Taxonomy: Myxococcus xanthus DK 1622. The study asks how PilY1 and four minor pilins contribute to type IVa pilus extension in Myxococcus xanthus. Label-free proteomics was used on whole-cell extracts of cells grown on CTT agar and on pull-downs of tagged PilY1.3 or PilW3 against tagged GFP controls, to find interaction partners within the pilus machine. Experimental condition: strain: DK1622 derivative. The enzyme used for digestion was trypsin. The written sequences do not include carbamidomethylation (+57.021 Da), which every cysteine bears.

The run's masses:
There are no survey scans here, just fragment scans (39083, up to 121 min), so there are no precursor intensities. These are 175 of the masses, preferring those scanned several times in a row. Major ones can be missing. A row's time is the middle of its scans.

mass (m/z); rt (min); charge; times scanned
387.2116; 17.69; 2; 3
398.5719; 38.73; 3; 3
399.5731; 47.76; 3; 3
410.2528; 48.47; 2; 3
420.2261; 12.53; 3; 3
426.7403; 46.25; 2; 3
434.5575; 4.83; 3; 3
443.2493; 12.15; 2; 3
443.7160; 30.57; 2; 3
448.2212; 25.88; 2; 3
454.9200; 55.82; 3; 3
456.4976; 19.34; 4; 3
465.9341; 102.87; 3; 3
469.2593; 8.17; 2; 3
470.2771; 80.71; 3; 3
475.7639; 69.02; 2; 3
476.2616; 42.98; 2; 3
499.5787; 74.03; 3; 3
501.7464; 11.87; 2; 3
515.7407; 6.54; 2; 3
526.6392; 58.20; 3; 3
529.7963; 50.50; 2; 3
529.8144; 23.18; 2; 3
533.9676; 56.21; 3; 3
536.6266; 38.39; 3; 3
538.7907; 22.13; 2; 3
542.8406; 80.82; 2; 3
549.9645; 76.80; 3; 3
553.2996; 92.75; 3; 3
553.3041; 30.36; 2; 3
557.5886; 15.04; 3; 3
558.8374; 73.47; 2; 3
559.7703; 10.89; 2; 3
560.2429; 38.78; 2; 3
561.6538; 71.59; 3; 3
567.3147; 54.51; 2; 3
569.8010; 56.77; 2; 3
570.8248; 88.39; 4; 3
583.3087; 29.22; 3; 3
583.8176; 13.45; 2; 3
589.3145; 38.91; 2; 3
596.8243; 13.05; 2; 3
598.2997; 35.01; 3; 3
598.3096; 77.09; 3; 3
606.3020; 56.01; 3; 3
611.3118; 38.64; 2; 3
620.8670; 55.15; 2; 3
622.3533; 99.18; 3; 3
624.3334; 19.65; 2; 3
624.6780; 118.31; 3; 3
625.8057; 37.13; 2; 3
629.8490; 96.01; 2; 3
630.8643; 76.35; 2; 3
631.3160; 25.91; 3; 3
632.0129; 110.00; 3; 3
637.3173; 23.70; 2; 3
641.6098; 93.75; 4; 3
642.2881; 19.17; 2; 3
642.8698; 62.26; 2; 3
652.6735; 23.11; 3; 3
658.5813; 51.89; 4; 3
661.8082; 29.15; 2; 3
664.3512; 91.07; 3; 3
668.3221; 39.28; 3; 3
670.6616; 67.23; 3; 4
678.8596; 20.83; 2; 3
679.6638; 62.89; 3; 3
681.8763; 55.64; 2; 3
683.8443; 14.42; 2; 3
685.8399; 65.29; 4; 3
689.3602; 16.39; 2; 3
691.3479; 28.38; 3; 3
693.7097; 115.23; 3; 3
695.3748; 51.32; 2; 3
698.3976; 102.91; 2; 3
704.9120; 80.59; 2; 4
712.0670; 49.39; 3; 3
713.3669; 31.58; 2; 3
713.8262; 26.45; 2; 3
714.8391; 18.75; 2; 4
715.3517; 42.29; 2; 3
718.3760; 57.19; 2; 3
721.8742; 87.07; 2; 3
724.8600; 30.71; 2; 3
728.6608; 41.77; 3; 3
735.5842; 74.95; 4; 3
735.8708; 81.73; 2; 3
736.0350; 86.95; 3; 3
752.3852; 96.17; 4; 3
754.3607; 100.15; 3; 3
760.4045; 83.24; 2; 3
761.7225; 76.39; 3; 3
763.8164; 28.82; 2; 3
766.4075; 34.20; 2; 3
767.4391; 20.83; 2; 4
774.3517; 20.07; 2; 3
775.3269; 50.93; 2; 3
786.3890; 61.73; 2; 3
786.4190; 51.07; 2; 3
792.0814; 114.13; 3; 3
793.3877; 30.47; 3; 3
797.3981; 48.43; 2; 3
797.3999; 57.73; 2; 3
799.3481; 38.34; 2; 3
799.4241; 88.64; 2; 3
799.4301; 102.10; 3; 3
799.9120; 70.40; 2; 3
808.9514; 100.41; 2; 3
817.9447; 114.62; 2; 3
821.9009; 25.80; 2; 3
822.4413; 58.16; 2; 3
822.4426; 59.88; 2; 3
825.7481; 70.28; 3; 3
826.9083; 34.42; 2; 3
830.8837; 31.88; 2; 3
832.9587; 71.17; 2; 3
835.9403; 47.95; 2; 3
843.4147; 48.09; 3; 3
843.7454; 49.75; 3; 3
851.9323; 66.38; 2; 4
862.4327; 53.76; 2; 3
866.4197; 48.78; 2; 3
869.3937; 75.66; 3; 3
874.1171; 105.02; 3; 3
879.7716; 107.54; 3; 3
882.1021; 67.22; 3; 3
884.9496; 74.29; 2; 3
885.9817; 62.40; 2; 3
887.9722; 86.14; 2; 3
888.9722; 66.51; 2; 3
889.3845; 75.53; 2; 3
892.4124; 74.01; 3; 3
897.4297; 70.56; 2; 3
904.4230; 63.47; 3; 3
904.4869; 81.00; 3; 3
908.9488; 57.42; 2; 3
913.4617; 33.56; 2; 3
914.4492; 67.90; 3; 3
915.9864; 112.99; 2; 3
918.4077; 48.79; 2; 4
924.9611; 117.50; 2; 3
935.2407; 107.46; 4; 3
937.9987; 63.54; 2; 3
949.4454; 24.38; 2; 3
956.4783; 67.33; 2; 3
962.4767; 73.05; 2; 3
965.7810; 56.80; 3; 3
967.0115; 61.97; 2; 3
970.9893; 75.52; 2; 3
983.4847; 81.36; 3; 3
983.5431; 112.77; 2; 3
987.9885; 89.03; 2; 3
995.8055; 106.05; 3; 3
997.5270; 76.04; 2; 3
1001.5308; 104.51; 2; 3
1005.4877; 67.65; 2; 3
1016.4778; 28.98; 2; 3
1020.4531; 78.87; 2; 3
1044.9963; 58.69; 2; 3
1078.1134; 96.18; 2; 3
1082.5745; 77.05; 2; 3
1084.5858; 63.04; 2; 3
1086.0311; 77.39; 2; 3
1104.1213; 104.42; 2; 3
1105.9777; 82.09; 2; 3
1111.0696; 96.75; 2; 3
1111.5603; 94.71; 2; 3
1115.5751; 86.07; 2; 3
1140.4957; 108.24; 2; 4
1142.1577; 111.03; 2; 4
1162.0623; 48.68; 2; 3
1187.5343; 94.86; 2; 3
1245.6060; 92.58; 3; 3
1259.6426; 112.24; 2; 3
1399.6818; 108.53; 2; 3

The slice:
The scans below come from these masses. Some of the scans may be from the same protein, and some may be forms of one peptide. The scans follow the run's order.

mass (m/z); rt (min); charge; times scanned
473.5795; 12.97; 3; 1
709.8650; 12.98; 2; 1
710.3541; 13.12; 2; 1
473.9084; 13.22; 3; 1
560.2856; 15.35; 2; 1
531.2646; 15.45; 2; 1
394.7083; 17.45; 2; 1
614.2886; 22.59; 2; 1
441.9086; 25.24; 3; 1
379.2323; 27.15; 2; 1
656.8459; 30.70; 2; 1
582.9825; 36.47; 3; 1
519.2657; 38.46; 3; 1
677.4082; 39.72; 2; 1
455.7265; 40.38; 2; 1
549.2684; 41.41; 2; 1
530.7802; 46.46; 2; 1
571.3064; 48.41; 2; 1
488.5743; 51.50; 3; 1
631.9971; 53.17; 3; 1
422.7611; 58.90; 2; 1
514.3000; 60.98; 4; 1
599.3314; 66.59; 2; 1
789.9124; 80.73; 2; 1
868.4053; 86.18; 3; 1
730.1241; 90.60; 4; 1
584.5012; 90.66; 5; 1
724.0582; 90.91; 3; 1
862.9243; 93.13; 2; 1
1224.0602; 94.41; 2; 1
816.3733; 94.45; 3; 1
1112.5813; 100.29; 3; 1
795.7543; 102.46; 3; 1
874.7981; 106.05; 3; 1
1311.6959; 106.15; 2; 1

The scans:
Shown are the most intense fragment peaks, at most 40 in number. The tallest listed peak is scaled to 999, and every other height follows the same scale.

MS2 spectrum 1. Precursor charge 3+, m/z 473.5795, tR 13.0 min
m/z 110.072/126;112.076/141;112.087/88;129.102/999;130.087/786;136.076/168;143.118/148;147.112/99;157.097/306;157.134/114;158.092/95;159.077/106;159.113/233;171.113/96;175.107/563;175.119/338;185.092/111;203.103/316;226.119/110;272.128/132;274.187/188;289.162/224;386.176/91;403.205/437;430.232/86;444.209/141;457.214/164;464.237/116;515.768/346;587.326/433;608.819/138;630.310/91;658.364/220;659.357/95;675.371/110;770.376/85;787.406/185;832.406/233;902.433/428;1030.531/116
Candidates: {"TTSVKDEAIANNR": "99%"}
From: Isoleucine--tRNA ligase (ileS, Q1CZ22)
Explained peaks: 112.09 Imm-R-17 | 158.09 y(1)-17 | 175.11 a(2) | 175.12 y(1) | 185.09 b(2)-18 | 203.10 b(2) | 272.13 b(3)-18 | 289.16 y(2) | 386.18 y(3)-17 | 403.21 y(3) | 430.23 SVKD internal | 444.21 KDEA internal | 457.21 y(4)-17 | 515.77 y(9)^2 | 587.33 y(5) | 608.82 y(11)^2 | 658.36 y(6) | 770.38 y(7)-17 | 787.41 y(7) | 832.41 b(8) | 902.43 y(8) | 1030.53 y(9)

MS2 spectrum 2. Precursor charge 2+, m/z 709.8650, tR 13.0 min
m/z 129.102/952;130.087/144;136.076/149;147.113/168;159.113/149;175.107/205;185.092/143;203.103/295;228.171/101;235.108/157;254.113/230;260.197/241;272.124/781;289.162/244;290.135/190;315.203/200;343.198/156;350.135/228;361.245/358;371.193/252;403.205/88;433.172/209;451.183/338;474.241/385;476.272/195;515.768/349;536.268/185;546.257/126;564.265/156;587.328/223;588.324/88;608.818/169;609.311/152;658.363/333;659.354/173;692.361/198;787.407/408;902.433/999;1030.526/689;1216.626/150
Same neutral mass as scan 1, at another charge and at about the same time. Shared peaks include that scan's y(3), y(5), y(6), y(7), y(8), y(9), y(9)^2 and y(11)^2.
Candidates: {"TTSVKDEAIANNR": "99%"}
From: Isoleucine--tRNA ligase (ileS, Q1CZ22)
Explained peaks: 175.11 a(2) | 185.09 b(2)-18 | 203.10 b(2) | 228.17 VK internal | 272.12 b(3)-18 | 289.16 y(2) | 290.14 b(3) | 315.20 SVK internal | 343.20 VKD internal | 371.19 b(4)-18 | 403.21 y(3) | 474.24 y(4) | 515.77 y(9)^2 | 587.33 y(5) | 608.82 y(11)^2 | 658.36 y(6) | 787.41 y(7) | 902.43 y(8) | 1030.53 y(9) | 1216.63 y(11)

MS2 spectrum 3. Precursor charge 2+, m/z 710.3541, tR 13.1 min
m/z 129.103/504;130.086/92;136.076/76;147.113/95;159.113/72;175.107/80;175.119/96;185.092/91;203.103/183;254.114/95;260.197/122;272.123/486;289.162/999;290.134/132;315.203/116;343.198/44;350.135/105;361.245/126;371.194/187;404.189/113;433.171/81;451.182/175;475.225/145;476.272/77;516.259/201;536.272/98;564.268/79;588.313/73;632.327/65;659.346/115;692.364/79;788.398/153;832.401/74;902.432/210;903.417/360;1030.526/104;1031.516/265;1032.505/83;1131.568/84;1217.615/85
Against scan 1, the neutral mass is about 0.98 Da heavier. Recurring here: scan 1's b(2), b(8), y(1) and y(2). Moved by the same mass: scan 1's y(3) to 404.19, y(5) to 588.31, y(6) to 659.35, y(7) to 788.40, y(8) to 903.42.
Candidates: {"TTSVKDEAIAN[Deamidated]NR": "99%"}
From: Isoleucine--tRNA ligase (ileS, Q1CZ22)
Explained peaks: 175.11 a(2) | 175.12 y(1) | 185.09 b(2)-18 | 203.10 b(2) | 272.12 b(3)-18 | 289.16 y(2) | 290.13 b(3) | 315.20 SVK internal | 343.20 VKD internal | 371.19 b(4)-18 | 404.19 y(3) | 475.23 y(4) | 516.26 y(9)^2 | 588.31 y(5) | 632.33 b(6) | 659.35 y(6) | 788.40 y(7) | 832.40 b(8) | 903.42 y(8) | 1031.52 y(9) | 1131.57 b(11) | 1217.62 y(11)

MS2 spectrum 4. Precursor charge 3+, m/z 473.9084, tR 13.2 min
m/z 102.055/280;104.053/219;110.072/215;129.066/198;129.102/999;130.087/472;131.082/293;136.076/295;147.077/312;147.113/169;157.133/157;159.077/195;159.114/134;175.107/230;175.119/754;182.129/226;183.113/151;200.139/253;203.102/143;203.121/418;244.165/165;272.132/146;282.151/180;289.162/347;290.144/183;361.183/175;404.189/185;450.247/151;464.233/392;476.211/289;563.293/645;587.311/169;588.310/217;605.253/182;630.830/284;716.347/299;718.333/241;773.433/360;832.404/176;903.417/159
The same neutral mass as scan 3, in a different charge state and at about the same time. Shared peaks include that scan's b(2), b(8), y(1), y(2), y(3), y(5) and y(8).
Candidates: {"TTSVKDEAIAN[Deamidated]NR": "65%", "TTSVKDEAIANN[Deamidated]R": "30%"}
The doubt is over which residue is modified.
From: Isoleucine--tRNA ligase (ileS, Q1CZ22)
Explained peaks (best match): 102.06 Imm-E | 175.11 a(2) | 175.12 y(1) | 203.10 b(2) | 272.13 y(2)-17 | 289.16 y(2) | 404.19 y(3) | 588.31 y(5) | 832.40 b(8) | 903.42 y(8)

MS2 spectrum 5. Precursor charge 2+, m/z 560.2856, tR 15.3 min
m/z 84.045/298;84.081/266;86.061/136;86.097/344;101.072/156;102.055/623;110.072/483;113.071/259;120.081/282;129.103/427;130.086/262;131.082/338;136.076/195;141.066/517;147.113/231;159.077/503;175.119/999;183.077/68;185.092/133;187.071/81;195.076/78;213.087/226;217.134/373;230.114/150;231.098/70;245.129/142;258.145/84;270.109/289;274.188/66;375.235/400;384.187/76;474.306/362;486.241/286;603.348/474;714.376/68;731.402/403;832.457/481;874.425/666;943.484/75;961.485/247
Candidates: {"GTETQEVTVR": "99%"}
From: Periplasmic serine protease, DO/DeqQ family (MXAN_4330, Q1D4B9)
Explained peaks: 84.05 Imm-E-18 | 101.07 Imm-Q | 102.06 Imm-E | 131.08 a(2) | 141.07 b(2)-18 | 159.08 b(2) | 175.12 y(1) | 213.09 TE-18 internal | 230.11 TQ internal | 231.10 TE internal | 270.11 b(3)-18 | 274.19 y(2) | 375.24 y(3) | 474.31 y(4) | 603.35 y(5) | 714.38 y(6)-17 | 731.40 y(6) | 832.46 y(7) | 943.48 y(8)-18 | 961.49 y(8)

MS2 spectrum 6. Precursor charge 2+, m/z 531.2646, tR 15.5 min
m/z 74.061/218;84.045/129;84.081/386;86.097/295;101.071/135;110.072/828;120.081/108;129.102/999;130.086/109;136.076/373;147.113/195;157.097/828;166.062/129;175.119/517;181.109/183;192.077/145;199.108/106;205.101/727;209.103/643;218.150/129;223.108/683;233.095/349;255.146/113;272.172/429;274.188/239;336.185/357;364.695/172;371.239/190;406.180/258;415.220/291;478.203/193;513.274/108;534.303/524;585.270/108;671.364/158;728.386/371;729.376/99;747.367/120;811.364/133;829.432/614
Candidates: {"TMTGHYVPR": "99%"}
From: Isoleucine--tRNA ligase (ileS, Q1CZ22)
Explained peaks: 74.06 a(1) | 110.07 Imm-H | 136.08 Imm-Y | 175.12 y(1) | 205.10 a(2) | 233.10 b(2) | 255.15 y(2)-17 | 272.17 y(2) | 336.19 y(5)^2 | 364.70 y(6)^2 | 371.24 y(3) | 415.22 y(7)^2 | 534.30 y(4) | 671.36 y(5) | 728.39 y(6) | 829.43 y(7)

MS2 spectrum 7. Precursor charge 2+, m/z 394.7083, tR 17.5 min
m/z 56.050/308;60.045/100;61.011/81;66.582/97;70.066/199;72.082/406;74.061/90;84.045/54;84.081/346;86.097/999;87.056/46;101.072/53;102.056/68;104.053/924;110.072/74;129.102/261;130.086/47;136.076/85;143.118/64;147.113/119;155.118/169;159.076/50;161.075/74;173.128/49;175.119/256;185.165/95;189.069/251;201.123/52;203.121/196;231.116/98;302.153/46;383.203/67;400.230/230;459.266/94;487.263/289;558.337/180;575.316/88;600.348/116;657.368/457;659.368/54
Candidates: {"MGLSPQR": "99%"}
From: Isoleucine--tRNA ligase (ileS, Q1CZ22)
Explained peaks: 60.05 Imm-S | 70.07 Imm-P | 84.05 Imm-Q-17 | 86.10 Imm-L/I | 101.07 Imm-Q | 104.05 Imm-M | 161.08 a(2) | 173.13 LS-28 internal | 175.12 y(1) | 189.07 b(2) | 201.12 LS internal | 302.15 b(3) | 383.20 y(3)-17 | 400.23 y(3) | 487.26 y(4) | 600.35 y(5) | 657.37 y(6)

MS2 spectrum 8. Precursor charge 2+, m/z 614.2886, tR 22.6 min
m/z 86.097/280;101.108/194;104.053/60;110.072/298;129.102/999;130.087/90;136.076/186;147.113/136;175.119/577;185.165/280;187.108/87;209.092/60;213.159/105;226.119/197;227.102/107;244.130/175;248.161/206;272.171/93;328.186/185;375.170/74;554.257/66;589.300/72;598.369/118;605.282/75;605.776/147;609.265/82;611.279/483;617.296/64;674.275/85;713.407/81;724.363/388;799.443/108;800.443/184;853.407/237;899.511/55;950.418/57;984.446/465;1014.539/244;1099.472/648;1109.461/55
Candidates: {"KDMELGYTDR": "99%"}
From: Isoleucine--tRNA ligase (ileS, Q1CZ22)
Explained peaks: 86.10 Imm-L/I | 101.11 a(1) | 104.05 Imm-M | 136.08 Imm-Y | 175.12 y(1) | 226.12 b(2)-18 | 227.10 b(2)-17 | 244.13 b(2) | 375.17 b(3) | 554.26 y(4) | 589.30 a(5) | 605.28 prec-18^2 | 605.78 prec-17^2 | 611.28 y(5) | 617.30 b(5) | 724.36 y(6) | 853.41 y(7) | 984.45 y(8) | 1099.47 y(9)

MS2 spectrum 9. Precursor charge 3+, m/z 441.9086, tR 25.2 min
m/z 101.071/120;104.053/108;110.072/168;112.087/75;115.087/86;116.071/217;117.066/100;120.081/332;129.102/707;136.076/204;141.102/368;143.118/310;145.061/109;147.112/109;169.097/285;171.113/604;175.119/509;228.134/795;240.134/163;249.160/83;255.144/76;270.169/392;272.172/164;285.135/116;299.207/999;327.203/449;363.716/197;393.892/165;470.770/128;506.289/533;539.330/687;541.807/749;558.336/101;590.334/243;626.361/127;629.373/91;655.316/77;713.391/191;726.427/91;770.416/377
Candidates: {"GSPAAAVGIRPGDR": "99%"}
From: Periplasmic serine protease, DO/DeqQ family (MXAN_4330, Q1D4B9)
Explained peaks: 112.09 Imm-R-17 | 117.07 a(2) | 145.06 b(2) | 175.12 y(1) | 228.13 AVG internal | 240.13 PAA internal | 393.89 y(12)^3 | 470.77 y(9)^2 | 506.29 y(10)^2 | 541.81 y(11)^2 | 590.33 y(12)^2

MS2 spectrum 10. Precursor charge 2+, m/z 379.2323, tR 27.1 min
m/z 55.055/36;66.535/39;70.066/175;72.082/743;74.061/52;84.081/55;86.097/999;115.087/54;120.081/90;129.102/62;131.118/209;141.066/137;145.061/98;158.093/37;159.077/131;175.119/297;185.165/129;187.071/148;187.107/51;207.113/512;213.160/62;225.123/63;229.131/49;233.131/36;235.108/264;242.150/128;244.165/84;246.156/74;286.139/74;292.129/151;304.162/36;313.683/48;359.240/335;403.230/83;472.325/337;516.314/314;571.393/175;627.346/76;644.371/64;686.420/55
Candidates: {"ADVILAR": "99%"}
From: Isoleucine--tRNA ligase (ileS, Q1CZ22)
Explained peaks: 72.08 Imm-V | 86.10 Imm-L/I | 158.09 y(1)-17 | 159.08 a(2) | 175.12 y(1) | 185.17 VI-28 internal | 187.07 b(2) | 213.16 VI internal | 229.13 y(2)-17 | 246.16 y(2) | 286.14 b(3) | 359.24 y(3) | 472.33 y(4) | 571.39 y(5) | 686.42 y(6)

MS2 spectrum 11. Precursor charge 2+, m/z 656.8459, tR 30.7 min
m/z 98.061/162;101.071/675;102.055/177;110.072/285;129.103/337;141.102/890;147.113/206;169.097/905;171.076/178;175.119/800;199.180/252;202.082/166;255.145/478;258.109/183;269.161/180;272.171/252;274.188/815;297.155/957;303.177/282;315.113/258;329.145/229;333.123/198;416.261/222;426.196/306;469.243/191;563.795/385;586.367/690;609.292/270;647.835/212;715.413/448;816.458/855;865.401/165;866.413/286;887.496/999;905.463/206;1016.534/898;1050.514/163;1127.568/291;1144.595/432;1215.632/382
Candidates: {"PAQEATEGLIQR": "99%"}
From: Periplasmic serine protease, DO/DeqQ family (MXAN_4330, Q1D4B9)
Explained peaks: 101.07 Imm-Q | 102.06 Imm-E | 141.10 a(2) | 169.10 b(2) | 175.12 y(1) | 258.11 QE internal | 269.16 a(3) | 297.16 b(3) | 303.18 y(2) | 329.15 AQE internal | 416.26 y(3) | 426.20 b(4) | 563.80 y(10)-18^2 | 586.37 y(5) | 647.84 prec-18^2 | 715.41 y(6) | 816.46 y(7) | 887.50 y(8) | 1016.53 y(9) | 1127.57 y(10)-17 | 1144.60 y(10) | 1215.63 y(11)

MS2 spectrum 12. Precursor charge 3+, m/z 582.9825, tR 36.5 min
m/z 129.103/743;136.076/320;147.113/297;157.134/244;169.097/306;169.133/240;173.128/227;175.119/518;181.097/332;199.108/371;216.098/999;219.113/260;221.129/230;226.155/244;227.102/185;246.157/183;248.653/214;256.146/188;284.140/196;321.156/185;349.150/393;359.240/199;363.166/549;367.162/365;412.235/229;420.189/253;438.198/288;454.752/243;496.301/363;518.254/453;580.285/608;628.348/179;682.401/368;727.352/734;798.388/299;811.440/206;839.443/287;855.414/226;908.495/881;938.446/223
Candidates: {"KPWPTTQPESVHLAR": "99%"}
From: Isoleucine--tRNA ligase (ileS, Q1CZ22)
Explained peaks: 175.12 y(1) | 226.16 b(2) | 246.16 y(2) | 248.65 y(4)^2 | 359.24 y(3) | 412.24 b(3) | 454.75 y(8)^2 | 496.30 y(4) | 682.40 y(6) | 811.44 y(7) | 839.44 b(7) | 908.50 y(8)

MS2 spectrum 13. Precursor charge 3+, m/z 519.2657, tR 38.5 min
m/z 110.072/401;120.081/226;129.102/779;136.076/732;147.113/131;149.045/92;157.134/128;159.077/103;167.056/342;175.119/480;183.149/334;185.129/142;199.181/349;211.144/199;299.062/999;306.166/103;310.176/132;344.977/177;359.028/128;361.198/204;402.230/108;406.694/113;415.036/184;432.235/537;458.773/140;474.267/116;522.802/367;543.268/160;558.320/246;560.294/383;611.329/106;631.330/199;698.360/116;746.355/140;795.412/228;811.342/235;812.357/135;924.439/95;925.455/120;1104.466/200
Candidates: {"LPLKDGGEDAQAWR": "99%"}
From: Isoleucine--tRNA ligase (ileS, Q1CZ22)
Explained peaks: 175.12 y(1) | 183.15 a(2) | 211.14 b(2) | 361.20 y(2) | 432.24 y(3) | 543.27 y(4)-17 | 560.29 y(4) | 631.33 y(5) | 746.36 y(6) | 925.46 b(9) | 1104.47 y(10)

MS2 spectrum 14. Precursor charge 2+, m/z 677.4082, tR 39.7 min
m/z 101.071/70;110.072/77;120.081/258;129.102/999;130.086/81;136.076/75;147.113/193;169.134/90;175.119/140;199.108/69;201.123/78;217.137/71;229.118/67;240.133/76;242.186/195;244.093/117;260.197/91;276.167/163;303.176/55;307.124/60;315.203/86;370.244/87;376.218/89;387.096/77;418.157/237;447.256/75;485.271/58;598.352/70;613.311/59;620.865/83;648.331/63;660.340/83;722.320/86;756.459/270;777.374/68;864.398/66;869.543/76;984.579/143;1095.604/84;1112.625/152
Candidates: {"LKQDLPVLATQK": "99%"}
From: Isoleucine--tRNA ligase (ileS, Q1CZ22)
Explained peaks: 101.07 Imm-Q | 129.10 y(1)-18 | 130.09 y(1)-17 | 147.11 y(1) | 242.19 b(2) | 370.24 b(3) | 376.22 y(3) | 447.26 y(4) | 485.27 b(4) | 598.35 b(5) | 620.87 y(11)^2 | 756.46 y(7) | 869.54 y(8) | 984.58 y(9) | 1095.60 y(10)-17 | 1112.63 y(10)

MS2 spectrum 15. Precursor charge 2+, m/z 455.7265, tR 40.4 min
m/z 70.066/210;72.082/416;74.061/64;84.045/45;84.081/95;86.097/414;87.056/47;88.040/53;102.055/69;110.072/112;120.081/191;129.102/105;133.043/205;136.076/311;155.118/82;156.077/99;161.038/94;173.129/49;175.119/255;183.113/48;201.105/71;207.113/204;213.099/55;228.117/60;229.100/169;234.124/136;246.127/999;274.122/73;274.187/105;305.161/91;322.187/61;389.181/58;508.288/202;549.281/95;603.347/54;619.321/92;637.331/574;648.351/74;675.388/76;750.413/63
Candidates: {"CIESVFR": "99%"}
From: Isoleucine--tRNA ligase (ileS, Q1CZ22)
Explained peaks: 72.08 Imm-V | 84.05 Imm-E-18 | 86.10 Imm-L/I | 102.06 Imm-E | 120.08 Imm-F | 133.04 a(1) | 175.12 y(1) | 246.13 a(2) | 274.12 b(2) | 305.16 y(2)-17 | 322.19 y(2) | 508.29 y(4) | 619.32 y(5)-18 | 637.33 y(5) | 750.41 y(6)

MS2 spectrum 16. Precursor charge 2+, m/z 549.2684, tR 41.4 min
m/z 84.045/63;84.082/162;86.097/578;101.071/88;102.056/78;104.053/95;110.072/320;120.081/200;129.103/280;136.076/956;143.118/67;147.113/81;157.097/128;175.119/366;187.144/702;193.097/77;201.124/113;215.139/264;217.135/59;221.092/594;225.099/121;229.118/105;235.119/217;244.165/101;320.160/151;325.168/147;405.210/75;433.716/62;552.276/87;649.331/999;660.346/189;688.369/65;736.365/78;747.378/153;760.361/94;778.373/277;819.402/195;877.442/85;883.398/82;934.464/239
Candidates: {"YGVEPFTER": "99%"}
From: Isoleucine--tRNA ligase (ileS, Q1CZ22)
Explained peaks: 84.05 Imm-E-18 | 102.06 Imm-E | 120.08 Imm-F | 129.10 GV-28 internal | 136.08 Imm-Y | 157.10 GV internal | 175.12 y(1) | 193.10 a(2) | 201.12 VE-28 internal | 221.09 b(2) | 229.12 VE internal | 320.16 b(3) | 325.17 y(5)^2 | 405.21 y(3) | 552.28 y(4) | 649.33 y(5) | 760.36 y(6)-18 | 778.37 y(6) | 877.44 y(7) | 934.46 y(8)

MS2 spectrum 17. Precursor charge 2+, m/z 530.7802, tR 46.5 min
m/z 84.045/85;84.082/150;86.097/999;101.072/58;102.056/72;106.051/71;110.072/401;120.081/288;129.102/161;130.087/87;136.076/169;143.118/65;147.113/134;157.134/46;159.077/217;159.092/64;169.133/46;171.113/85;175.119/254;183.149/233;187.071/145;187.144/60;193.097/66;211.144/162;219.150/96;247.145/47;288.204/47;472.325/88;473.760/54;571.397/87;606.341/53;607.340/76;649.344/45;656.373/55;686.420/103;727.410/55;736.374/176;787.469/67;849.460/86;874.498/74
Candidates: {"DASTDVALLR": "90%"}
From: Periplasmic serine protease, DO/DeqQ family (MXAN_4330, Q1D4B9)
Explained peaks: 86.10 Imm-L/I | 159.08 a(2) | 175.12 y(1) | 187.07 b(2) | 288.20 y(2) | 472.33 y(4) | 571.40 y(5) | 686.42 y(6) | 787.47 y(7) | 874.50 y(8)

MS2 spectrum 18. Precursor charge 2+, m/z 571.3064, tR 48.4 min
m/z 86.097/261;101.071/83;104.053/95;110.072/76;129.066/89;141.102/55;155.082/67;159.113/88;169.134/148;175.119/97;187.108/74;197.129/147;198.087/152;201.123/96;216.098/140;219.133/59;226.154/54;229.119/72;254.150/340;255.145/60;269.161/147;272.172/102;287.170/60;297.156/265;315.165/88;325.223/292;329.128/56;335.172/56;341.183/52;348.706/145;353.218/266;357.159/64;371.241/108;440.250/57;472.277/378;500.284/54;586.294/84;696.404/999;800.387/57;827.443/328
Candidates: {"GASVMPVEVPR": "99%"}
From: Isoleucine--tRNA ligase (ileS, Q1CZ22)
Explained peaks: 101.07 a(2) | 104.05 Imm-M | 129.07 b(2) | 159.11 SV-28 internal | 169.13 PV-28 internal | 175.12 y(1) | 187.11 SV internal | 197.13 PV internal | 198.09 b(3)-18 | 201.12 VE-28 internal | 216.10 b(3) | 229.12 VE internal | 255.15 y(2)-17 | 272.17 y(2) | 287.17 a(4) | 297.16 b(4)-18 | 315.17 b(4) | 348.71 y(6)^2 | 371.24 y(3) | 500.28 y(4) | 696.40 y(6) | 827.44 y(7)

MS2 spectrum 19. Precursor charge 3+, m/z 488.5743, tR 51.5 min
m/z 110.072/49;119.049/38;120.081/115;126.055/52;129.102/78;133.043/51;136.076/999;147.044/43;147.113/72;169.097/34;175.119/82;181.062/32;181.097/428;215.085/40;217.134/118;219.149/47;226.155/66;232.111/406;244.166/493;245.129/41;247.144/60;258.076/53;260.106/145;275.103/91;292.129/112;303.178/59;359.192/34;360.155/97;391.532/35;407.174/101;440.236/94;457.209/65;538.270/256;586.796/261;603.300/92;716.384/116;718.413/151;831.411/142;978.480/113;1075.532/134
Candidates: {"YQPPFDLYHQR": "99%"}
From: Isoleucine--tRNA ligase (ileS, Q1CZ22)
Explained peaks: 110.07 Imm-H | 120.08 Imm-F | 136.08 Imm-Y | 175.12 y(1) | 217.13 PF-28 internal | 245.13 PF internal | 275.10 b(2)-17 | 292.13 b(2) | 303.18 y(2) | 360.16 PFD internal | 391.53 y(9)^3 | 440.24 y(3) | 457.21 PPFD internal | 538.27 y(8)^2 | 586.80 y(9)^2 | 603.30 y(4) | 716.38 y(5) | 831.41 y(6) | 978.48 y(7) | 1075.53 y(8)

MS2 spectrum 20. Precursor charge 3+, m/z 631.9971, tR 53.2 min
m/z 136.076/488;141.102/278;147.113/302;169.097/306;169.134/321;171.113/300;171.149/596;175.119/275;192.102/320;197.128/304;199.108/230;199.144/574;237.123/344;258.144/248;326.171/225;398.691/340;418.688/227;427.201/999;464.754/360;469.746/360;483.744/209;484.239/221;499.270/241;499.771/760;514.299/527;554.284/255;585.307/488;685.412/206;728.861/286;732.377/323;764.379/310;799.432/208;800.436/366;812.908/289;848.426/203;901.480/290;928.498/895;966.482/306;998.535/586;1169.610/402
Candidates: {"KAGWDTHGLPVEVEVEK": "90%"}
From: Isoleucine--tRNA ligase (ileS, Q1CZ22)
Explained peaks: 147.11 y(1) | 258.14 y(2)-18 | 326.17 PVE internal | 398.69 b(7)^2 | 418.69 b(8)-17^2 | 427.20 b(8)^2 | 464.75 y(8)^2 | 483.74 b(9)^2 | 554.28 PVEVE internal | 732.38 y(6) | 928.50 y(8) | 966.48 b(9)

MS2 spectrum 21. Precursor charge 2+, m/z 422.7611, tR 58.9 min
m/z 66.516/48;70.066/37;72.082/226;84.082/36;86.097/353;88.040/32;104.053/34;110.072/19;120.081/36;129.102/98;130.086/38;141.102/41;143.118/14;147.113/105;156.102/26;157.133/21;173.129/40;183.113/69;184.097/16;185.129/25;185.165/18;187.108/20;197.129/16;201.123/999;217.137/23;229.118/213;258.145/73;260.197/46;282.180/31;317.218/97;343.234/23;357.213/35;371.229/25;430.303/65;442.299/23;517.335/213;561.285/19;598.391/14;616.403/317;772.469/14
Candidates: {"DLVSLGLK": "99%"}
From: Isoleucine--tRNA ligase (ileS, Q1CZ22)
Explained peaks: 72.08 Imm-V | 84.08 Imm-K-17 | 86.10 Imm-L/I | 88.04 a(1) | 129.10 y(1)-18 | 130.09 y(1)-17 | 147.11 y(1) | 187.11 VS internal | 201.12 a(2) | 229.12 b(2) | 258.15 SLG internal | 260.20 y(2) | 317.22 y(3) | 357.21 VSLG internal | 371.23 SLGL internal | 430.30 y(4) | 517.34 y(5) | 598.39 y(6)-18 | 616.40 y(6)

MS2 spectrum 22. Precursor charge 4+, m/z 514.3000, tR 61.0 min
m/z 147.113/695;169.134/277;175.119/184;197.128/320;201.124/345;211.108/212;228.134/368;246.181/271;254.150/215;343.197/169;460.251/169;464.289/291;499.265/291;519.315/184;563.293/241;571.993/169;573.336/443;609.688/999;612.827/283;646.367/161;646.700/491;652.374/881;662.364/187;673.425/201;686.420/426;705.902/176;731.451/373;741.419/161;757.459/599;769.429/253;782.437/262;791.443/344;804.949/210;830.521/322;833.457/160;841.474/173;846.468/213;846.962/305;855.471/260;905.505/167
Candidates: {"VQLFRPDRPDVVITATVK": "99%"}
From: Isoleucine--tRNA ligase (ileS, Q1CZ22)
Explained peaks: 147.11 y(1) | 201.12 y(4)-17^2 | 211.11 b(2)-17 | 228.13 b(2) | 246.18 y(2) | 519.32 y(5) | 571.99 y(15)^3 | 609.69 y(16)^3 | 612.83 b(10)^2 | 652.37 y(17)^3 | 662.36 b(11)^2 | 705.90 y(13)^2
Apparently also in the isolation window: ASIAILEGVR (2+), giving 175.12 y(1) | 343.20 b(4) | 460.25 y(4) | 573.34 y(5) | 686.42 y(6) | 757.46 y(7)

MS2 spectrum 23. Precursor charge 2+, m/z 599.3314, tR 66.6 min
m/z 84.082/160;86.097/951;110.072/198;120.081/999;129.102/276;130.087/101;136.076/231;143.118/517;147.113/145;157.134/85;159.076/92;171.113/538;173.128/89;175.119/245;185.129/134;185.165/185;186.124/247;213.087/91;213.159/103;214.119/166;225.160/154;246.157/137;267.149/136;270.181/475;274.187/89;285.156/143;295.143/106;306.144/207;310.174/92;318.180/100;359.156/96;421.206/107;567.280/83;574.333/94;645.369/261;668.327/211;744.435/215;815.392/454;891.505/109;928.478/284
Candidates: {"GLVLFTEQYK": "99%"}
From: Isoleucine--tRNA ligase (ileS, Q1CZ22)
Explained peaks: 84.08 Imm-K-17 | 86.10 Imm-L/I | 120.08 Imm-F | 129.10 y(1)-18 | 130.09 y(1)-17 | 136.08 Imm-Y | 143.12 a(2) | 147.11 y(1) | 171.11 b(2) | 185.17 LV-28 internal | 213.16 LV internal | 270.18 b(3) | 310.17 y(2) | 359.16 TEQ internal | 421.21 y(3)-17 | 567.28 y(4) | 668.33 y(5) | 815.39 y(6) | 928.48 y(7)

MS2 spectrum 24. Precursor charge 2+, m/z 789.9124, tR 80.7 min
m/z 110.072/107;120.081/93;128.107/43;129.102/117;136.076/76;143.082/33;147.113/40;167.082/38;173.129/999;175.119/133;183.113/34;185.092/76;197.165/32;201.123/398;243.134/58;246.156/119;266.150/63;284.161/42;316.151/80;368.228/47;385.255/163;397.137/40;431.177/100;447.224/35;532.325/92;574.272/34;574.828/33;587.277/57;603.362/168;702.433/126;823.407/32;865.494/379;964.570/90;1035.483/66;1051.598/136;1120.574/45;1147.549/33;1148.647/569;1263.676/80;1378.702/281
Candidates: {"TVDDPSVYVAFPLR": "99%"}
From: Isoleucine--tRNA ligase (ileS, Q1CZ22)
Explained peaks: 120.08 Imm-F | 136.08 Imm-Y | 167.08 PS-18 internal | 173.13 a(2) | 175.12 y(1) | 183.11 b(2)-18 | 185.09 PS internal | 201.12 b(2) | 266.15 PSV-18 internal | 284.16 PSV internal | 316.15 b(3) | 368.23 y(3)-17 | 385.26 y(3) | 431.18 b(4) | 447.22 PSVY internal | 532.33 y(4) | 574.83 y(10)^2 | 603.36 y(5) | 702.43 y(6) | 865.49 y(7) | 964.57 y(8) | 1051.60 y(9) | 1148.65 y(10) | 1263.68 y(11) | 1378.70 y(12)

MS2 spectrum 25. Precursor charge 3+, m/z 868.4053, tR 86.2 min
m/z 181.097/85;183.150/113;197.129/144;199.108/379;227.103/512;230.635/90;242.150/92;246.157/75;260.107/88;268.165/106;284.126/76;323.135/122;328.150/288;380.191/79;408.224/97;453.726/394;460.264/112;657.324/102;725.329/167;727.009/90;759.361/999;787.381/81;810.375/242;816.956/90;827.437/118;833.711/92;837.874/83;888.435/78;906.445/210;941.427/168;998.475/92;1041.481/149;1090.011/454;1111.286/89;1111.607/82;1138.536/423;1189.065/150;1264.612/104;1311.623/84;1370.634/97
Candidates: {"PETPPSLFDAVPAEMDFPSDERR": "90%"}
From: Isoleucine--tRNA ligase (ileS, Q1CZ22)
Explained peaks: 197.13 VP internal | 199.11 a(2) | 227.10 b(2) | 230.64 y(3)^2 | 268.17 AVP internal | 328.15 b(3) | 380.19 y(6)^2 | 453.73 y(7)^2 | 460.26 y(3) | 657.32 PPSLFD internal | 725.33 y(12)^2 | 759.36 y(20)^3 | 810.38 y(14)^2 | 888.44 y(7)-18 | 906.45 y(7) | 941.43 y(16)^2 | 1041.48 y(18)^2 | 1090.01 y(19)^2 | 1138.54 y(20)^2 | 1189.07 y(21)^2

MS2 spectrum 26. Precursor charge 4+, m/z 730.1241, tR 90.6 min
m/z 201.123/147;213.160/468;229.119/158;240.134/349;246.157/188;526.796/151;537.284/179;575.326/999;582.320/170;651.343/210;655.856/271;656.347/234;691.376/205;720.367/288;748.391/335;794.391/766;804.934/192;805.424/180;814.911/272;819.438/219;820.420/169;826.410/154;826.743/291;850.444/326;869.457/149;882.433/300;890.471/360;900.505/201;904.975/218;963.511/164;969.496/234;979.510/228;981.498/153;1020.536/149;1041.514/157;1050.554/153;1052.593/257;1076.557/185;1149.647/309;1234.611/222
Candidates: {"EKPGNNVAAVEAELNAFLAGKPHEANAR": "90%"}
From: Isoleucine--tRNA ligase (ileS, Q1CZ22)
Explained peaks: 240.13 b(2)-18 | 246.16 y(2) | 582.32 y(11)^2 | 655.86 y(12)^2 | 691.38 y(13)^2 | 748.39 y(14)^2 | 794.39 y(7) | 804.93 y(15)^2 | 869.46 y(16)^2 | 904.98 y(17)^2 | 969.50 y(18)^2 | 979.51 y(9) | 1050.55 y(10)

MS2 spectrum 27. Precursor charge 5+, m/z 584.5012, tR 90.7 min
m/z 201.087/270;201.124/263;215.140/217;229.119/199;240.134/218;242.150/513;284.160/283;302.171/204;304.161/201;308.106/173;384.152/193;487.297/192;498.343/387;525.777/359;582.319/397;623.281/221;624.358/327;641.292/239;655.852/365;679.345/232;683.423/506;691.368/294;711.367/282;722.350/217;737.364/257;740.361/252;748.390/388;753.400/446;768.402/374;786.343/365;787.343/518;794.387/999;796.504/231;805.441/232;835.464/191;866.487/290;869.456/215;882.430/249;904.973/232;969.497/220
Candidates: {"EKPGNN[Deamidated]VAAVEAELNAFLAGKPHEANAR": "50%", "EKPGN[Deamidated]NVAAVEAELNAFLAGKPHEANAR": "35%"}
The doubt is over which residue is modified.
From: Isoleucine--tRNA ligase (ileS, Q1CZ22)
Explained peaks (best match): 240.13 b(2)-18 | 242.15 VAA internal | 384.15 PGNN[Deamidated] internal | 525.78 y(10)^2 | 582.32 y(11)^2 | 623.28 b(6)-18 | 641.29 b(6) | 655.85 y(12)^2 | 691.37 y(13)^2 | 722.35 b(7)-18 | 740.36 b(7) | 748.39 y(14)^2 | 794.39 y(7) | 869.46 y(16)^2 | 882.43 b(9) | 904.97 y(17)^2 | 969.50 y(18)^2

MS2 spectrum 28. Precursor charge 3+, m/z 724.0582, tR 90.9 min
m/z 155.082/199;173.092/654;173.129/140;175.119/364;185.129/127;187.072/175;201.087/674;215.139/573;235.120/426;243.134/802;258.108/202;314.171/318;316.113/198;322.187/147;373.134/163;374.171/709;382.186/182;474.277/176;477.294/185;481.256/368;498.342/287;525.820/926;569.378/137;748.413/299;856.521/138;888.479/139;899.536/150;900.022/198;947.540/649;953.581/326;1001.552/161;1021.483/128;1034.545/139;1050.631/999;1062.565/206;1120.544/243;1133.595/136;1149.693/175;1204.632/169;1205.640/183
Candidates: {"AEGDPGIPHFVPPSSLAPLIR": "99%"}
From: Periplasmic serine protease, DO/DeqQ family (MXAN_4330, Q1D4B9)
Explained peaks: 155.08 PG internal | 173.09 a(2) | 175.12 y(1) | 185.13 LA internal | 187.07 EG internal | 201.09 b(2) | 235.12 PH internal | 258.11 b(3) | 373.13 b(4) | 382.19 PHF internal | 477.29 y(9)^2 | 481.26 PHFV internal | 498.34 y(4) | 525.82 y(10)^2 | 569.38 y(5) | 856.52 y(8) | 953.58 y(9) | 1021.48 b(10) | 1050.63 y(10) | 1120.54 b(11) | 1149.69 y(11)

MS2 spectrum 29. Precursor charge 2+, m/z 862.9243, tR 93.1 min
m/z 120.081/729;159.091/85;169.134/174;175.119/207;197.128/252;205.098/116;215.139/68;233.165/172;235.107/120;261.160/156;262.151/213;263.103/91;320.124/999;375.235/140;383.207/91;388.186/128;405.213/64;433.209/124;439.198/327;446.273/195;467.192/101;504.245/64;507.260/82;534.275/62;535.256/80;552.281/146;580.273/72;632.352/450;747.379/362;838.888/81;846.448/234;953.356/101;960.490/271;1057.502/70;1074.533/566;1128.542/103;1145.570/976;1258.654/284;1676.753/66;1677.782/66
Candidates: {"FGDFLANNVDWALSR": "99%"}
From: Isoleucine--tRNA ligase (ileS, Q1CZ22)
Explained peaks: 120.08 Imm-F | 159.09 Imm-W | 175.12 y(1) | 205.10 b(2) | 233.17 FL-28 internal | 235.11 DF-28 internal | 261.16 FL internal | 262.15 y(2) | 263.10 DF internal | 320.12 b(3) | 375.24 y(3) | 433.21 GDFL internal | 439.20 a(4) | 446.27 y(4) | 467.19 b(4) | 552.28 a(5) | 580.27 b(5) | 632.35 y(5) | 747.38 y(6) | 846.45 y(7) | 960.49 y(8) | 1057.50 y(9)-17 | 1074.53 y(9) | 1128.54 y(10)-17 | 1145.57 y(10) | 1258.65 y(11)

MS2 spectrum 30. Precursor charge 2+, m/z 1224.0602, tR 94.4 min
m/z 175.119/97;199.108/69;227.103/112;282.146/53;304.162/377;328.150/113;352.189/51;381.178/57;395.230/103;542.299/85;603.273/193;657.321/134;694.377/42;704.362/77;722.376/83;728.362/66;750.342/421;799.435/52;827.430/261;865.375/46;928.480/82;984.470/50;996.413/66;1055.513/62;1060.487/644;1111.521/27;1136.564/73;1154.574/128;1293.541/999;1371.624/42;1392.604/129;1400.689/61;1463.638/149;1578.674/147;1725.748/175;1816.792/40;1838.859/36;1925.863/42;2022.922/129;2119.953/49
Relative to scan 25, this peptide measures about 156.09 Da lighter. The peaks in common include scan 25's b(2) and b(3). Moved by the same mass, divided by the ion's charge: scan 25's y(7) to 750.34 (y(6) here), y(20)^2 to 1060.49 (y(19)^2 here).
Candidates: {"PETPPSLFDAVPAEMDFPSDER": "99%"}
From: Isoleucine--tRNA ligase (ileS, Q1CZ22)
Explained peaks: 175.12 y(1) | 199.11 a(2) | 227.10 b(2) | 282.15 PPS internal | 304.16 y(2) | 328.15 b(3) | 395.23 PPSL internal | 542.30 PPSLF internal | 603.27 y(5) | 657.32 PPSLFD internal | 694.38 a(7) | 704.36 b(7)-18 | 722.38 b(7) | 750.34 y(6) | 865.38 y(7) | 984.47 b(9) | 996.41 y(8) | 1055.51 b(10) | 1060.49 y(19)^2 | 1136.56 b(11)-18 | 1154.57 b(11) | 1293.54 y(11) | 1392.60 y(12) | 1463.64 y(13) | 1578.67 y(14) | 1725.75 y(15) | 1925.86 y(17) | 2022.92 y(18) | 2119.95 y(19)

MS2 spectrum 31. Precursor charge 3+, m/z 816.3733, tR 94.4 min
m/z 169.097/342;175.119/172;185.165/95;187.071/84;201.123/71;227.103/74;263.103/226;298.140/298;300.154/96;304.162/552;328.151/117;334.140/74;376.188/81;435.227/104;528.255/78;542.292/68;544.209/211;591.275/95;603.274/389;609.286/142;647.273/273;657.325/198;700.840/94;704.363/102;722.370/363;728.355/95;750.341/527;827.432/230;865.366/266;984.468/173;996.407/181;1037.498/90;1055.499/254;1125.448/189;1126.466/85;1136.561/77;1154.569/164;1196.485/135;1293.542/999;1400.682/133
The same neutral mass as scan 30, in a different charge state and at about the same time. Recurring here: scan 30's b(11), y(1), y(2), y(5), y(6), y(7), y(8) and y(11).
Candidates: {"PETPPSLFDAVPAEMDFPSDER": "99%"}
From: Isoleucine--tRNA ligase (ileS, Q1CZ22)
Explained peaks: 169.10 PA internal | 175.12 y(1) | 187.07 DA internal | 201.12 SL internal | 227.10 b(2) | 263.10 FD internal | 298.14 PAE internal | 300.15 a(3) | 304.16 y(2) | 328.15 b(3) | 334.14 FDA internal | 376.19 LFD internal | 542.29 PPSLF internal | 544.21 PAEMD internal | 591.28 b(6)-18 | 603.27 y(5) | 609.29 b(6) | 647.27 y(11)^2 | 657.33 PPSLFD internal | 704.36 b(7)-18 | 722.37 b(7) | 750.34 y(6) | 865.37 y(7) | 984.47 b(9) | 996.41 y(8) | 1037.50 b(10)-18 | 1055.50 b(10) | 1125.45 y(9) | 1136.56 b(11)-18 | 1154.57 b(11) | 1196.49 y(10) | 1293.54 y(11)

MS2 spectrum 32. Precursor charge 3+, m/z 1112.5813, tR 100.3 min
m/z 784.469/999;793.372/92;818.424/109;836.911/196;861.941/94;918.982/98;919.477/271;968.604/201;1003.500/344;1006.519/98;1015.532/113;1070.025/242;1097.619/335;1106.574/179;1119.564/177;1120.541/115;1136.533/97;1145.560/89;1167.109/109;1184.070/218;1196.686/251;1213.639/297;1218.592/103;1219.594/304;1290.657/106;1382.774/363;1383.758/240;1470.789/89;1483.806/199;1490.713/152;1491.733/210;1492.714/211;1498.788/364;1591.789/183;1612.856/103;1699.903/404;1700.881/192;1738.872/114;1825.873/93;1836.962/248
Candidates: {"ERYWGTPLPLWVHSETGEVEAIPSLQALR selected as M+1": "90%"}
From: Isoleucine--tRNA ligase (ileS, Q1CZ22)
Explained peaks: 784.47 y(7) | 793.37 b(6) | 818.42 b(13)^2 | 861.94 b(14)^2 | 918.98 y(17)^2 | 919.48 y(17)^2 iso1 | 968.60 y(9) | 1003.50 b(8) | 1070.03 b(18)^2 | 1097.62 y(10) | 1106.57 prec-17^3 | 1119.56 b(19)^2 | 1184.07 b(20)^2 | 1196.69 y(11) | 1213.64 b(10) | 1219.59 b(21)^2 | 1382.77 y(13) | 1470.79 a(12) | 1483.81 y(14) | 1498.79 b(12) | 1612.86 y(15) | 1699.90 y(16) | 1836.96 y(17)

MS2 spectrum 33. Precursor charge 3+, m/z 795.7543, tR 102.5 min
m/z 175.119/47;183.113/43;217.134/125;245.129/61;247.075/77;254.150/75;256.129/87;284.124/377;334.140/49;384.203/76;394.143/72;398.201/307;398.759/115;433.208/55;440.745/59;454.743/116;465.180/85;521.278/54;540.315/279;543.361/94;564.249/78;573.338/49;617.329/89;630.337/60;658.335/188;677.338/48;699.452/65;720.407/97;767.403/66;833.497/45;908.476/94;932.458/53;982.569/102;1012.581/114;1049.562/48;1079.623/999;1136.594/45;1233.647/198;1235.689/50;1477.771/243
Candidates: {"MDFAVLTATEAGVPGEPGVALIAR": "99%"}
From: Isoleucine--tRNA ligase (ileS, Q1CZ22)
Explained peaks: 175.12 y(1) | 247.08 b(2) | 254.15 GVP internal | 284.12 PGE internal | 334.14 DFA internal | 394.14 b(3) | 398.76 y(8)^2 | 433.21 DFAV internal | 465.18 b(4) | 540.32 y(11)^2 | 543.36 y(5) | 564.25 b(5) | 677.34 b(6) | 699.45 y(7) | 932.46 b(9)-18 | 982.57 y(10) | 1079.62 y(11)

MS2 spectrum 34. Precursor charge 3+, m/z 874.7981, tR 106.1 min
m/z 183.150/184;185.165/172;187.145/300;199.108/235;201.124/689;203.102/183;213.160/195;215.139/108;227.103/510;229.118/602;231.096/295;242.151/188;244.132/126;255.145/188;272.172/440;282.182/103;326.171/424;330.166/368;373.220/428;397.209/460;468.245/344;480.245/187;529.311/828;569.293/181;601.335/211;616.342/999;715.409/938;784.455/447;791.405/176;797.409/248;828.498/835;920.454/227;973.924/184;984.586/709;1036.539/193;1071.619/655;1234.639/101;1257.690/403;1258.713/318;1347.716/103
Candidates: {"DLTPEVAAPLGETAWSGVLVSGVTPR": "90%"}
From: Periplasmic serine protease, DO/DeqQ family (MXAN_4330, Q1D4B9)
Explained peaks: 185.17 VL-28 internal | 187.15 LT-28 internal | 199.11 TP internal | 201.12 a(2) | 203.10 ET-28 internal | 213.16 VL internal | 215.14 LT internal | 227.10 PE internal | 229.12 b(2) | 231.10 ET internal | 242.15 VAA internal | 244.13 SGV internal | 255.15 y(2)-17 | 272.17 y(2) | 282.18 APL internal | 326.17 PEV internal | 330.17 b(3) | 373.22 y(3) | 397.21 PEVA internal | 468.25 PEVAA internal | 529.31 y(5) | 569.29 PLGETA internal | 616.34 y(6) | 715.41 y(7) | 797.41 b(8) | 828.50 y(8) | 984.59 y(10) | 1071.62 y(11) | 1257.69 y(12)

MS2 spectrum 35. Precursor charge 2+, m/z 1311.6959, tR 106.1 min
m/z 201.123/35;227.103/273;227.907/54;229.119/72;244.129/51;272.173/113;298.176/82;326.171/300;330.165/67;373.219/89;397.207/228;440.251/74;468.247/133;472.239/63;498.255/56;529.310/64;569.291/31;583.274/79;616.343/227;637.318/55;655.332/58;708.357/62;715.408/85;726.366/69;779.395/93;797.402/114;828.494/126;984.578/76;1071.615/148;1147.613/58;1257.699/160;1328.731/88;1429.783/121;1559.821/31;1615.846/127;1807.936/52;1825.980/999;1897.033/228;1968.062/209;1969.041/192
The same neutral mass as scan 34, in a different charge state and at about the same time. Recurring here: that scan's y(3), y(5), y(6), y(7), y(8), y(10), y(11) and y(12).
Candidates: {"DLTPEVAAPLGETAWSGVLVSGVTPR": "99%"}
From: Periplasmic serine protease, DO/DeqQ family (MXAN_4330, Q1D4B9)
Explained peaks: 201.12 a(2) | 227.10 PE internal | 229.12 b(2) | 244.13 SGV internal | 272.17 y(2) | 298.18 VTP internal | 326.17 PEV internal | 330.17 b(3) | 373.22 y(3) | 397.21 PEVA internal | 468.25 PEVAA internal | 498.26 PLGET internal | 529.31 y(5) | 569.29 PLGETA internal | 616.34 y(6) | 637.32 b(6)-18 | 655.33 b(6) | 708.36 b(7)-18 | 715.41 y(7) | 726.37 b(7) | 779.40 b(8)-18 | 797.40 b(8) | 828.49 y(8) | 984.58 y(10) | 1071.62 y(11) | 1257.70 y(12) | 1328.73 y(13) | 1429.78 y(14) | 1615.85 y(16) | 1825.98 y(18) | 1897.03 y(19) | 1968.06 y(20)

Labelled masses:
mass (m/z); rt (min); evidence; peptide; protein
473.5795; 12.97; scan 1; TTSVKDEAIANNR; ileS
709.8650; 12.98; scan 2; TTSVKDEAIANNR; ileS
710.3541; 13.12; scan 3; TTSVKDEAIAN[Deamidated]NR; ileS
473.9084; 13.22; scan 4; TTSVKDEAIAN[Deamidated]NR (site uncertain); ileS
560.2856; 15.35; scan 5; GTETQEVTVR; Periplasmic serine protease, DO/DeqQ family (Q1D4B9)
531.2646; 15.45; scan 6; TMTGHYVPR; ileS
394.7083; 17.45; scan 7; MGLSPQR; ileS
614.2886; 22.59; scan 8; KDMELGYTDR; ileS
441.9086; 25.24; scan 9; GSPAAAVGIRPGDR; Periplasmic serine protease, DO/DeqQ family (Q1D4B9)
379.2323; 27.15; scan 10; ADVILAR; ileS
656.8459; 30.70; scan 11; PAQEATEGLIQR; Periplasmic serine protease, DO/DeqQ family (Q1D4B9)
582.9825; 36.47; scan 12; KPWPTTQPESVHLAR; ileS
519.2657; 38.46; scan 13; LPLKDGGEDAQAWR; ileS
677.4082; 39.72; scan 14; LKQDLPVLATQK; ileS
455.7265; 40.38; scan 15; CIESVFR; ileS
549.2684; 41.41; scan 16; YGVEPFTER; ileS
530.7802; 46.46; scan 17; DASTDVALLR; Periplasmic serine protease, DO/DeqQ family (Q1D4B9)
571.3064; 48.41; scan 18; GASVMPVEVPR; ileS
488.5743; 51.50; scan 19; YQPPFDLYHQR; ileS
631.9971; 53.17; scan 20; KAGWDTHGLPVEVEVEK; ileS
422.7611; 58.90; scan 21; DLVSLGLK; ileS
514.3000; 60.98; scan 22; VQLFRPDRPDVVITATVK; ileS
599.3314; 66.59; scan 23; GLVLFTEQYK; ileS
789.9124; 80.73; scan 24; TVDDPSVYVAFPLR; ileS
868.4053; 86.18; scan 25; PETPPSLFDAVPAEMDFPSDERR; ileS
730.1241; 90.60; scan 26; EKPGNNVAAVEAELNAFLAGKPHEANAR; ileS
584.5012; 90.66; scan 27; EKPGNN[Deamidated]VAAVEAELNAFLAGKPHEANAR (site uncertain); ileS
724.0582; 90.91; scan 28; AEGDPGIPHFVPPSSLAPLIR; Periplasmic serine protease, DO/DeqQ family (Q1D4B9)
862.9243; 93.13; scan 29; FGDFLANNVDWALSR; ileS
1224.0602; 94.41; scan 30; PETPPSLFDAVPAEMDFPSDER; ileS
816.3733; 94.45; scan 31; PETPPSLFDAVPAEMDFPSDER; ileS
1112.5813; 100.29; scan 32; ERYWGTPLPLWVHSETGEVEAIPSLQALR selected as M+1; ileS
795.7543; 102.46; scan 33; MDFAVLTATEAGVPGEPGVALIAR; ileS
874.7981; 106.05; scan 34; DLTPEVAAPLGETAWSGVLVSGVTPR; Periplasmic serine protease, DO/DeqQ family (Q1D4B9)
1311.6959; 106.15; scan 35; DLTPEVAAPLGETAWSGVLVSGVTPR; Periplasmic serine protease, DO/DeqQ family (Q1D4B9)

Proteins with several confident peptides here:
- Scans 1, 2, 3, 4, 6, 7, 8, 10, 12, 13, 14, 15, 16, 18, 19, 20, 21, 22, 23, 24, 25, 26, 27, 29, 30, 31, 32 and 33: 23 peptides of Isoleucine--tRNA ligase (ileS, Q1CZ22). These scans cover residues 2-24, 80-105, 118-133, 207-220, 275-286, 295-305, 311-324, 406-415, 441-453, 467-538, 633-639, 681-704, 718-735, 763-773, 970-984, 1006-1013, 1029-1035 and 1179-1188 of its 1247 residues.
- Scans 5, 9, 11, 17, 28, 34 and 35: 6 peptides of Periplasmic serine protease, DO/DeqQ family (MXAN_4330, Q1D4B9). These scans cover residues 61-81, 150-159, 308-321, 356-365, 370-381 and 394-419 of its 477 residues.